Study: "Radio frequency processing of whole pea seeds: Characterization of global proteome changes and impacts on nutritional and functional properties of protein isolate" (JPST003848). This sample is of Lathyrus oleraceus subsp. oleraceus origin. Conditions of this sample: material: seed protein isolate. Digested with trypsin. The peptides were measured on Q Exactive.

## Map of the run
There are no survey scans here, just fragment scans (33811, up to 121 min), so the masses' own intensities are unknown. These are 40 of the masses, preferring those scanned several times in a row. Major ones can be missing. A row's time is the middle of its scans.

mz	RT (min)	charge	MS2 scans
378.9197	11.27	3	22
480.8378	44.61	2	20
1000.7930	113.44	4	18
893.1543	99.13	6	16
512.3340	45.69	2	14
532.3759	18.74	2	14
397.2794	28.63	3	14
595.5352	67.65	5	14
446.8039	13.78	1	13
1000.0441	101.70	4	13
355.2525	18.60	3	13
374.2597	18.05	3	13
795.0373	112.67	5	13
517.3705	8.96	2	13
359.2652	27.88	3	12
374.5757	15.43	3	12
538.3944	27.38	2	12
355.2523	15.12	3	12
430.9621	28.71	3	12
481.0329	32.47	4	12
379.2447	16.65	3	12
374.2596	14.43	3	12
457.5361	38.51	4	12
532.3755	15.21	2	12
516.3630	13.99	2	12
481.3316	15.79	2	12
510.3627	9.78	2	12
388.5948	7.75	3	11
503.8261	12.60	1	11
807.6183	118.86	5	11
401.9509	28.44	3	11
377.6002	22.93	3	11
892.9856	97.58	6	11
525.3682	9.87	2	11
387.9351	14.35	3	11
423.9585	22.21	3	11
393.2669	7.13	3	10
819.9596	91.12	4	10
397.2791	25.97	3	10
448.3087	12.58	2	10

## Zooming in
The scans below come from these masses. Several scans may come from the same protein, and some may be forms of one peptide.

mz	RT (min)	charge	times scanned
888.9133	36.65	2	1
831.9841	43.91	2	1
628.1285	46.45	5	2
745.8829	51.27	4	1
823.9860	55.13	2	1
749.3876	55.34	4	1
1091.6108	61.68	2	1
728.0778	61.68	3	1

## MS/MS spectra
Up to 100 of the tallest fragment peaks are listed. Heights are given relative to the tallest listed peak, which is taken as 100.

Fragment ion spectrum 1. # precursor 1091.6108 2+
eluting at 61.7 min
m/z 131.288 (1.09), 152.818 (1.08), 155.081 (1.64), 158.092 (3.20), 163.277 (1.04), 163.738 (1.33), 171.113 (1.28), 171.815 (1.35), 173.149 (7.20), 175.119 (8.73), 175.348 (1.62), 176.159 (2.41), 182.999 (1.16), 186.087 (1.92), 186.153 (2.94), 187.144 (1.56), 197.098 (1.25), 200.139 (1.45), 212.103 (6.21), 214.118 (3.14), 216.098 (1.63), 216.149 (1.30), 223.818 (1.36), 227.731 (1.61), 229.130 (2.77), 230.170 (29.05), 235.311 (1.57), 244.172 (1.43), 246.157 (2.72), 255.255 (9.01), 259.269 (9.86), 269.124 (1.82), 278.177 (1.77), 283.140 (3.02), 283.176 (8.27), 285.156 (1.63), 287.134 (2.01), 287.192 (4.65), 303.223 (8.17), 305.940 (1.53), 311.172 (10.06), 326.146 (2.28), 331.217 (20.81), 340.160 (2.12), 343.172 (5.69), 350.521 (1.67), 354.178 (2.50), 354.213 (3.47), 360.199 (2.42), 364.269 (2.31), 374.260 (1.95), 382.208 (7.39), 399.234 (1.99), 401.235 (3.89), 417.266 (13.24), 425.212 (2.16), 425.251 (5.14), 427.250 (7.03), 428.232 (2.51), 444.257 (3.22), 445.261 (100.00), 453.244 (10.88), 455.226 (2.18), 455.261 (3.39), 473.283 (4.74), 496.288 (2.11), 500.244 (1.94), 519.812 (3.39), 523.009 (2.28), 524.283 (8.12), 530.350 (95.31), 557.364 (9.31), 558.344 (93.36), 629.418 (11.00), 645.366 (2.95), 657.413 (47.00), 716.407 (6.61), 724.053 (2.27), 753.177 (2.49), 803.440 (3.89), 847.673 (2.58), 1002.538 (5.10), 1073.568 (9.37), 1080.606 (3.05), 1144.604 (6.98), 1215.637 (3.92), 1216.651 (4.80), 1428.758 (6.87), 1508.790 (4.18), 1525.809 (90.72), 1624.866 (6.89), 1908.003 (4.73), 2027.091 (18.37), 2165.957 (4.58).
Top candidate: [TMT6plex]-TNIVPGGVAAAAQSAATLNAR
Reliability: very strong
From: SMP domain-containing protein (KIW84_063984, A0A9D5A5J4)
Identified fragments: 155.081 = int(PG), 158.092 = y1-NH3, 171.113 = int(VA), 175.119 = y1, 186.087 = int(NA), 212.103 = int(PGG), 214.118 = int(GGV), 216.098 = int(QS), 229.130 = y2-NH3, 230.170 = tag ion, 246.157 = y2, 269.124 = int(AQS-H2O), 285.156 = int(GGVA), 287.134 = int(AQS), 303.223 = a1, 311.172 = int(VPGG), 331.217 = b1, 343.172 = y3-NH3, 360.199 = y3, 382.208 = int(PGGVA), 417.266 = a2, 427.250 = b2-H2O, 428.232 = b2-NH3, 445.261 = b2, 453.244 = int(PGGVAA), 473.283 = y4, 530.350 = a3, 558.344 = b3, 629.418 = a4, 645.366 = y6, 657.413 = b4, 716.407 = y7, 803.440 = y8, 1002.538 = y10, 1073.568 = y11, 1144.604 = y12, 1215.637 = y13, 1216.651 = y13 M+1, 1428.758 = y16, 1508.790 = y17-NH3, 1525.809 = y17, 1624.866 = y18

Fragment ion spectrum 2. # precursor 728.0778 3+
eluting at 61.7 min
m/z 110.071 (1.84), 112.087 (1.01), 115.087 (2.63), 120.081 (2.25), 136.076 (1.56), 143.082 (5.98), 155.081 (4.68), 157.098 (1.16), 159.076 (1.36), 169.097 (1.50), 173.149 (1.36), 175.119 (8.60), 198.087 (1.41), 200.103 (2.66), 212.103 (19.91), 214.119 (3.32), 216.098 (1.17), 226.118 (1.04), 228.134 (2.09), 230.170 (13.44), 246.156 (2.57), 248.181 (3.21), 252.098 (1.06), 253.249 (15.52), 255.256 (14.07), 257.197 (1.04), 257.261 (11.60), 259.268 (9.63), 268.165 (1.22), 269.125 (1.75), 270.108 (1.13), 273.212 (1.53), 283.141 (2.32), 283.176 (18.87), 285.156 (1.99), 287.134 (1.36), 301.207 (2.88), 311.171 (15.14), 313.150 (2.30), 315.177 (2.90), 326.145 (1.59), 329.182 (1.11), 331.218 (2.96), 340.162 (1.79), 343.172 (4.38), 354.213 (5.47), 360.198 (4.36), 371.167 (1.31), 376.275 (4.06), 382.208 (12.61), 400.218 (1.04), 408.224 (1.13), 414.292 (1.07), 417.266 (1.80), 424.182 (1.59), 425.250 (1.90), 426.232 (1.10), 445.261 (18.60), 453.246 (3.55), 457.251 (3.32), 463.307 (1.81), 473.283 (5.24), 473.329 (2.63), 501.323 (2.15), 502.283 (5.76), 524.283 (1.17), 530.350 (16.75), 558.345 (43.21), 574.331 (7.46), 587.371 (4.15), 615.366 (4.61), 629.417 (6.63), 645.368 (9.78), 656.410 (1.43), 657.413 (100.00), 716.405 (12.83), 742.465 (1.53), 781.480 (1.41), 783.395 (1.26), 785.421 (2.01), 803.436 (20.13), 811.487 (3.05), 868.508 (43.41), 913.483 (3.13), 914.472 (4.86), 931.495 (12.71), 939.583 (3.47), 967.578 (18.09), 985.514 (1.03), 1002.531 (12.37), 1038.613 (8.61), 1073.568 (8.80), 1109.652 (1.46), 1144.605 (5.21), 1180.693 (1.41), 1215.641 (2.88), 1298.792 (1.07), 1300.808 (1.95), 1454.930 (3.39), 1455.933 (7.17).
The same neutral mass as scan 1, at another charge and at about the same time. Shared peaks include that scan's y4, y6, y7, y8, y10, y11, y12 and y13.
Top candidate: [TMT6plex]-TNIVPGGVAAAAQSAATLNAR
Reliability: very strong
From: SMP domain-containing protein (KIW84_063984, A0A9D5A5J4)
Identified fragments: 112.087 = R-NH3 immonium, 115.087 = int(AA-CO), 143.082 = int(AA), 155.081 = int(PG), 157.098 = int(GV), 159.076 = int(SA), 175.119 = y1, 198.087 = int(QS-H2O), 200.103 = int(AQ), 212.103 = int(PGG), 214.119 = int(GGV), 216.098 = int(QS), 228.134 = int(NI), 230.170 = tag ion, 246.156 = y2, 269.125 = int(AQS-H2O), 285.156 = int(GGVA), 287.134 = int(AQS), 311.171 = int(VPGG), 329.182 = int(TLN), 331.218 = b1, 343.172 = y3-NH3, 360.198 = y3, 382.208 = int(PGGVA), 400.218 = int(ATLN), 417.266 = a2, 445.261 = b2, 453.246 = int(PGGVAA), 457.251 = y9-H2O++, 473.283 = y4, 530.350 = a3, 558.345 = b3, 574.331 = y5, 629.417 = a4, 645.368 = y6, 657.413 = b4, 716.405 = y7, 785.421 = y8-H2O, 803.436 = y8, 811.487 = b6, 868.508 = b7, 913.483 = y9-H2O, 914.472 = y9-NH3, 931.495 = y9, 939.583 = a8, 967.578 = b8, 985.514 = y10-NH3, 1002.531 = y10, 1038.613 = b9, 1073.568 = y11, 1109.652 = b10, 1144.605 = y12, 1180.693 = b11, 1215.641 = y13

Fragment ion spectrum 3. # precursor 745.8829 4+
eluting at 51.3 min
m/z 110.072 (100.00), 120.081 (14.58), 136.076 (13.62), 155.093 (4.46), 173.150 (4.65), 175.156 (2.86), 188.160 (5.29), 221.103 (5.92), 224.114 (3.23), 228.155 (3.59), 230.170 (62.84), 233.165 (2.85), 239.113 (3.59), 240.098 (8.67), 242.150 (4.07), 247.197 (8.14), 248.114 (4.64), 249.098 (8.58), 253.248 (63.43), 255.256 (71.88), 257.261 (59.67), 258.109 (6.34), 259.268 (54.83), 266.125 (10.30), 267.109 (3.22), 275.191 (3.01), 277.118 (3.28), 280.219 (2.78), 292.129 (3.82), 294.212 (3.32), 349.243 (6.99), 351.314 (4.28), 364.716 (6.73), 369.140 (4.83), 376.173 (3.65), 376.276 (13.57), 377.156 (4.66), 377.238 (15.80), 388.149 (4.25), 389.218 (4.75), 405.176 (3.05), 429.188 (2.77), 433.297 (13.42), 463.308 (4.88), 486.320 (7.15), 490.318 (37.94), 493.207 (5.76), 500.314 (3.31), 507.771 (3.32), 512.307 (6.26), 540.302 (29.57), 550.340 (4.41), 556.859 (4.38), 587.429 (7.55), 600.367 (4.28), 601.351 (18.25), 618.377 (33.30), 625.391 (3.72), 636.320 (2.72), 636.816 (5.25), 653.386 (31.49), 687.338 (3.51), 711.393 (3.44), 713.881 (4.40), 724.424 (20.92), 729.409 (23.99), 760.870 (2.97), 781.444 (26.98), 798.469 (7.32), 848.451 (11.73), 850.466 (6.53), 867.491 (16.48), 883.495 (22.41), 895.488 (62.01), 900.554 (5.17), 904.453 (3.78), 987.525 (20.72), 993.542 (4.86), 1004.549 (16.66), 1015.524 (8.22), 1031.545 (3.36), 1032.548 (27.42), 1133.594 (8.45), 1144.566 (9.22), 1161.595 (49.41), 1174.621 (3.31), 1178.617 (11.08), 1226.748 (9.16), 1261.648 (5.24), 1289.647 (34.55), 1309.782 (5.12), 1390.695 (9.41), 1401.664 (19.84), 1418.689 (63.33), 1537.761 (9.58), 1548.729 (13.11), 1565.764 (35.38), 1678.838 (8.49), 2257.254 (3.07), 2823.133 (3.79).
Top candidate: [TMT6plex]-FYLAGNHEQEFLQYQHQQGGK[TMT6plex]
Reliability: very strong
From: Legumin A (LEGA, P02857)
Identified fragments: 110.072 = H immonium, 120.081 = F immonium, 136.076 = Y immonium, 230.170 = tag ion, 239.113 = int(HE-CO), 240.098 = int(EQ-H2O), 242.150 = int(LQ), 249.098 = int(HE-H2O), 258.109 = int(EQ), 266.125 = int(QH), 267.109 = int(HE), 277.118 = int(EF), 292.129 = int(QY), 349.243 = a1, 376.276 = y1, 377.238 = b1, 389.218 = int(FLQ), 405.176 = int(QEF), 429.188 = int(YQH), 433.297 = y2, 490.318 = y3, 507.771 = b7-H2O++, 512.307 = a2, 540.302 = b2, 600.367 = y4-H2O, 601.351 = y4-NH3, 618.377 = y4, 625.391 = a3, 636.320 = b9-H2O++, 636.816 = b9-NH3++, 653.386 = b3, 724.424 = b4, 729.409 = y5-NH3, 781.444 = b5, 867.491 = a6, 883.495 = y6, 895.488 = b6, 1004.549 = a7, 1015.524 = b7-NH3, 1032.548 = b7, 1133.594 = a8, 1144.566 = b8-NH3, 1161.595 = b8, 1174.621 = y8, 1261.648 = a9, 1289.647 = b9, 1390.695 = a10, 1401.664 = b10-NH3, 1418.689 = b10, 1537.761 = a11, 1548.729 = b11-NH3, 1565.764 = b11, 1678.838 = b12

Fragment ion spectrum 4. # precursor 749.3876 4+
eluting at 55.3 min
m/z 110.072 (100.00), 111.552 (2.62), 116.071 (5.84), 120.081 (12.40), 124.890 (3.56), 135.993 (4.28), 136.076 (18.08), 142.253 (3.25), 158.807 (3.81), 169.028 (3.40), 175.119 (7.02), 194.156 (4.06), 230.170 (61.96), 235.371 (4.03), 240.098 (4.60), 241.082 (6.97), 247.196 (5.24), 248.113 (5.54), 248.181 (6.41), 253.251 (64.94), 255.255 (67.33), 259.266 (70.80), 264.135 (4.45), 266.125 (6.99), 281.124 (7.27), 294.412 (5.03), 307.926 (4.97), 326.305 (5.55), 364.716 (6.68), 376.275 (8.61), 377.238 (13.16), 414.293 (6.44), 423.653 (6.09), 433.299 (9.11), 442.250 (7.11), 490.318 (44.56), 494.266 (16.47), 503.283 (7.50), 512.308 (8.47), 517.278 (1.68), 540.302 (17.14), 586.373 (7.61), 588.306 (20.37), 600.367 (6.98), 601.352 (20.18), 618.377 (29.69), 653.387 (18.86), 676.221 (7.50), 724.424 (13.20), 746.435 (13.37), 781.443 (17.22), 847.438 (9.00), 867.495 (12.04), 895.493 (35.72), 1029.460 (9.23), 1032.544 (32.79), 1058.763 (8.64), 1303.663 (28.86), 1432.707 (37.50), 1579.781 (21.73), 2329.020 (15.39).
Against scan 3, the neutral mass is about 14.02 Da heavier. The peaks in common include scan 3's b4, b5, b6, b7, y1, y2, y3 and y4. Shifted by that mass: that scan's b9 to 1303.663, b10 to 1432.707, b11 to 1579.781.
Top candidate: [TMT6plex]-FYLAGNHE[Methyl]QEFLQYQHQQGGK[TMT6plex]
Reliability: strong
From: Legumin A (LEGA, P02857)
Identified fragments: 110.072 = H immonium, 120.081 = F immonium, 136.076 = Y immonium, 230.170 = tag ion, 266.125 = int(QH), 281.124 = int(HE[Methyl]), 376.275 = y1, 377.238 = b1, 433.299 = y2, 442.250 = y6++, 490.318 = y3, 512.308 = a2, 540.302 = b2, 588.306 = b8++, 600.367 = y4-H2O, 601.352 = y4-NH3, 618.377 = y4, 653.387 = b3, 724.424 = b4, 746.435 = y5, 781.443 = b5, 867.495 = a6, 895.493 = b6, 1032.544 = b7, 1303.663 = b9, 1432.707 = b10, 1579.781 = b11

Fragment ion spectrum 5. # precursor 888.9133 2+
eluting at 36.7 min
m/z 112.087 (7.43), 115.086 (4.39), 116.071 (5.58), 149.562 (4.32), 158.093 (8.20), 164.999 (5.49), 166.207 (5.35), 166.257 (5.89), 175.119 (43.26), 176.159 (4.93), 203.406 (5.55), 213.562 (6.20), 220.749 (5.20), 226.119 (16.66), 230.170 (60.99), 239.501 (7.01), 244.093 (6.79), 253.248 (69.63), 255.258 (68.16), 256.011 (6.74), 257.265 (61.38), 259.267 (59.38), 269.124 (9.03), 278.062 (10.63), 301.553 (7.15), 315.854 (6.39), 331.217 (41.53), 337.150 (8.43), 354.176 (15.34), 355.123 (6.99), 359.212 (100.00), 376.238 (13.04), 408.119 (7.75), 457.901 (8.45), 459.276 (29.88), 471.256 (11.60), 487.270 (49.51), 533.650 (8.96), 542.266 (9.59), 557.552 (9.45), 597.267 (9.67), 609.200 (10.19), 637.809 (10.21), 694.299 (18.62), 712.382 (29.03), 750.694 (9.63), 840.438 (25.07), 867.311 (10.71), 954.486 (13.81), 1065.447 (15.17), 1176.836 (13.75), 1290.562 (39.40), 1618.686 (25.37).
Top candidate: [+229.1629]-EQPQQNEC[+45.9877]QLER
Reliability: strong
From: Legumin A (LEGA, P02857)
Identified fragments: 112.087 = R-NH3 immonium, 158.093 = y1-NH3, 175.119 = y1, 226.119 = int(QP), 230.170 = tag ion, 244.093 = int(NE), 278.062 = int(C[+45.9877]Q), 331.217 = a1, 354.176 = int(QPQ), 359.212 = b1, 459.276 = a2, 487.270 = b2, 694.299 = y5, 712.382 = b4, 840.438 = b5, 954.486 = b6, 1065.447 = y8, 1290.562 = y10

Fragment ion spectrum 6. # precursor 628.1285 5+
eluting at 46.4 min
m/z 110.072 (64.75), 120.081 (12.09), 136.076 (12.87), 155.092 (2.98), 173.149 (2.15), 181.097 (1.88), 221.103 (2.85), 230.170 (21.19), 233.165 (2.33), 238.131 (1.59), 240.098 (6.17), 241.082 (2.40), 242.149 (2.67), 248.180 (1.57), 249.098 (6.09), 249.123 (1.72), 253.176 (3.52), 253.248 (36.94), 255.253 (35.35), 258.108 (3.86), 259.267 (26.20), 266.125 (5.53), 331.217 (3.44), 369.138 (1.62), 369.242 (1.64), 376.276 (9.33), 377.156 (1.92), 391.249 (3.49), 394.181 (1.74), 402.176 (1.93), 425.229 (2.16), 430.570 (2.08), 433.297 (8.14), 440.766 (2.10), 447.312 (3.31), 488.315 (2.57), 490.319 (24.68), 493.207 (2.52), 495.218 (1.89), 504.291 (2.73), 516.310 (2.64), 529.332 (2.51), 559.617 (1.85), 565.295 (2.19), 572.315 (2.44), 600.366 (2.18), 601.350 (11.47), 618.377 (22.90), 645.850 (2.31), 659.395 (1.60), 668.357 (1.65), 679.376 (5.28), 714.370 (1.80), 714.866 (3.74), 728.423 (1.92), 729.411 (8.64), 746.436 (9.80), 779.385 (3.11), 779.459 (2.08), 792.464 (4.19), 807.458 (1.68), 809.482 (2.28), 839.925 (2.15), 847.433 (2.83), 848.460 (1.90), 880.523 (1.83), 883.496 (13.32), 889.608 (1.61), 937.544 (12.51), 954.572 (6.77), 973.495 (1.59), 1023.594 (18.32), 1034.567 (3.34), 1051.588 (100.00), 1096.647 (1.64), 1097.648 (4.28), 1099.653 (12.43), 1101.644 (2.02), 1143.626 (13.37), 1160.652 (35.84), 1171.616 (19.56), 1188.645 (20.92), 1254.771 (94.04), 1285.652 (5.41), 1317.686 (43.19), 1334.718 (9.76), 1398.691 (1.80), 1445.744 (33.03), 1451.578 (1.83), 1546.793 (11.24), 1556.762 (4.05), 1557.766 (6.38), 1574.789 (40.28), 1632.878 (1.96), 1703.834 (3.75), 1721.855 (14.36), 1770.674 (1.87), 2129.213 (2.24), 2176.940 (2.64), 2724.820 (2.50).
Against scan 3, this peptide measures about 156.10 Da heavier. The peaks in common include scan 3's y1, y2, y3, y4 and y6. Shifted by that mass: that scan's b3 to 809.482 (b4 here), b4 to 880.523 (b5 here), b5 to 937.544 (b6 here), b6 to 1051.588 (b7 here), b7 to 1188.645 (b8 here).
Top candidate: [TMT6plex]-RFYLAGNHEQEFLQYQHQQGGK[TMT6plex]
Reliability: very strong
From: Legumin A (LEGA, P02857)
Identified fragments: 110.072 = H immonium, 120.081 = F immonium, 136.076 = Y immonium, 230.170 = tag ion, 238.131 = int(QH-CO), 240.098 = int(EQ-H2O), 242.149 = int(LQ), 258.108 = int(EQ), 266.125 = int(QH), 376.276 = y1, 394.181 = int(QHQ), 433.297 = y2, 440.766 = b5++, 490.319 = y3, 516.310 = b2-NH3, 600.366 = y4-H2O, 601.350 = y4-NH3, 618.377 = y4, 679.376 = b3-NH3, 714.370 = b10-H2O++, 714.866 = b10-NH3++, 729.411 = y5-NH3, 746.436 = y5, 779.385 = b11-NH3++, 792.464 = b4-NH3, 809.482 = b4, 880.523 = b5, 883.496 = y6, 937.544 = b6, 973.495 = b14-NH3++, 1023.594 = a7, 1034.567 = b7-NH3, 1051.588 = b7, 1160.652 = a8, 1171.616 = b8-NH3, 1188.645 = b8, 1285.652 = y9-NH3, 1317.686 = b9, 1445.744 = b10, 1546.793 = a11, 1557.766 = b11-NH3, 1574.789 = b11, 1703.834 = b12-H2O, 1721.855 = b12

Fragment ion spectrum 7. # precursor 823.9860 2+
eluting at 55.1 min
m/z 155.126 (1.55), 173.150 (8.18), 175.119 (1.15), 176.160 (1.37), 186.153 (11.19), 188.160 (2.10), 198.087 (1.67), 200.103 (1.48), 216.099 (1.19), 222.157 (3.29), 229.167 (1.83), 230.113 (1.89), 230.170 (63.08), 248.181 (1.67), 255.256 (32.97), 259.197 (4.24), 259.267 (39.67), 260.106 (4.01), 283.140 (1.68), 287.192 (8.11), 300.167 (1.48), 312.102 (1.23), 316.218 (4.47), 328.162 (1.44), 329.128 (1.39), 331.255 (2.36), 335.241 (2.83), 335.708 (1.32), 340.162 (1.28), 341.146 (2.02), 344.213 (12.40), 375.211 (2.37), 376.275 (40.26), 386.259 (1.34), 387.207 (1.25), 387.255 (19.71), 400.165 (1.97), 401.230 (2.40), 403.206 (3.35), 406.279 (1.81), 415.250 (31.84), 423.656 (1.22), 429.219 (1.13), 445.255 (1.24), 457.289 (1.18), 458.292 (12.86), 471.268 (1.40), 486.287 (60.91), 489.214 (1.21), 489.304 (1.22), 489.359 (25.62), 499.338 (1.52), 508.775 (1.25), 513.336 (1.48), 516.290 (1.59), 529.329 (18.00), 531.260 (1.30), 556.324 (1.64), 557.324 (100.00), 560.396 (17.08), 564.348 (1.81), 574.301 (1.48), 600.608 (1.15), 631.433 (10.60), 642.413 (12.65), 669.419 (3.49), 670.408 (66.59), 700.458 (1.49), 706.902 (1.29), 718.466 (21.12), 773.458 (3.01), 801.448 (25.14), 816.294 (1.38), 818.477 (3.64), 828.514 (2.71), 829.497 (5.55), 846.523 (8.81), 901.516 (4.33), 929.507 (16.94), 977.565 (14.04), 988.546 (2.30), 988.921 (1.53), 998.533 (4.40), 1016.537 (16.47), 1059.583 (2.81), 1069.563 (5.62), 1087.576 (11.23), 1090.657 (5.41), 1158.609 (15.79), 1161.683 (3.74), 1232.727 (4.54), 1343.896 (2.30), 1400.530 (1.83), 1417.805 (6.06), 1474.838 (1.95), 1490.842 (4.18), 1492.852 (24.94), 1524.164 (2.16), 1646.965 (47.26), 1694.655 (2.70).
Top candidate: [TMT6plex]-GGAAAIMQSAALK[TMT6plex]
Reliability: very strong
From: SMP domain-containing protein (KIW84_063984, A0A9D5A5J4)
Identified fragments: 198.087 = int(QS-H2O), 200.103 = int(GAA), 216.099 = int(QS), 230.113 = int(SAA), 230.170 = tag ion, 259.197 = a1, 260.106 = int(MQ), 287.192 = b1, 316.218 = a2, 344.213 = b2, 376.275 = y1, 387.207 = int(AAIM), 387.255 = a3, 415.250 = b3, 458.292 = a4, 486.287 = b4, 489.359 = y2, 529.329 = a5, 557.324 = b5, 560.396 = y3, 631.433 = y4, 642.413 = a6, 670.408 = b6, 700.458 = y5-H2O, 718.466 = y5, 773.458 = a7, 801.448 = b7, 828.514 = y6-H2O, 829.497 = y6-NH3, 846.523 = y6, 901.516 = a8, 929.507 = b8, 977.565 = y7, 988.546 = a9, 998.533 = b9-H2O, 1016.537 = b9, 1059.583 = a10, 1069.563 = b10-H2O, 1087.576 = b10, 1090.657 = y8, 1158.609 = b11, 1161.683 = y9, 1232.727 = y10, 1646.965 = parent

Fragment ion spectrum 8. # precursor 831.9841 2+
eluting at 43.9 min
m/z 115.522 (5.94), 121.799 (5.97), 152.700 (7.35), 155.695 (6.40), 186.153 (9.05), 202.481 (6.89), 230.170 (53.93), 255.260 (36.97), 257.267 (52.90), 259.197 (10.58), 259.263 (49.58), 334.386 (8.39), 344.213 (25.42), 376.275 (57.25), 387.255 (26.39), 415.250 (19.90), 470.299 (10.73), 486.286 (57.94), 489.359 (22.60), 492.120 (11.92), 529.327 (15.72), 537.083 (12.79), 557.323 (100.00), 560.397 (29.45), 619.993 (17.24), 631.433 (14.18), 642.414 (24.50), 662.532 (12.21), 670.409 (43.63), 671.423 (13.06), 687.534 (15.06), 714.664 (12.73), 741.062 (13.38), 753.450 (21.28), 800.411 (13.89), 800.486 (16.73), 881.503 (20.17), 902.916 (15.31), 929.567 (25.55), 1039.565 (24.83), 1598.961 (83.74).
Against scan 7, the neutral mass is about 16.00 Da heavier. Shared peaks include that scan's b3, b4, b5, b6, y1, y2, y3 and y4.
Top candidate: [TMT6plex]-GGAAAIM[Oxidation]QSAALK[TMT6plex]
Reliability: very strong
From: SMP domain-containing protein (KIW84_063984, A0A9D5A5J4)
Identified fragments: 230.170 = tag ion, 259.197 = a1, 344.213 = b2, 376.275 = y1, 387.255 = a3, 415.250 = b3, 486.286 = b4, 489.359 = y2, 529.327 = a5, 557.323 = b5, 560.397 = y3, 631.433 = y4, 642.414 = a6, 670.409 = b6, 753.450 = b7-CH4SO, 881.503 = b8-CH4SO, 1039.565 = b10-CH4SO

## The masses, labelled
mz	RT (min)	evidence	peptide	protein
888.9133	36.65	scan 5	[+229.1629]-EQPQQNEC[+45.9877]QLER	LEGA
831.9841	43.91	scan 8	[TMT6plex]-GGAAAIM[Oxidation]QSAALK[TMT6plex]	SMP domain-containing protein (A0A9D5A5J4)
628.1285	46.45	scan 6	[TMT6plex]-RFYLAGNHEQEFLQYQHQQGGK[TMT6plex]	LEGA
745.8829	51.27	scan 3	[TMT6plex]-FYLAGNHEQEFLQYQHQQGGK[TMT6plex]	LEGA
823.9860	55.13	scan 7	[TMT6plex]-GGAAAIMQSAALK[TMT6plex]	SMP domain-containing protein (A0A9D5A5J4)
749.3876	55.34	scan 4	[TMT6plex]-FYLAGNHE[Methyl]QEFLQYQHQQGGK[TMT6plex]	LEGA
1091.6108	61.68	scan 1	[TMT6plex]-TNIVPGGVAAAAQSAATLNAR	SMP domain-containing protein (A0A9D5A5J4)
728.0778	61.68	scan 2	[TMT6plex]-TNIVPGGVAAAAQSAATLNAR	SMP domain-containing protein (A0A9D5A5J4)

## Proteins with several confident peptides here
- Scans 1, 2, 7 and 8: 2 peptides of SMP domain-containing protein (KIW84_063984, A0A9D5A5J4). These scans cover residues 51-63 and 176-196 of its 265 residues.
- Scans 3, 4, 5 and 6: 3 peptides of Legumin A (LEGA, P02857). These scans cover residues 24-35 and 180-201 of its 517 residues.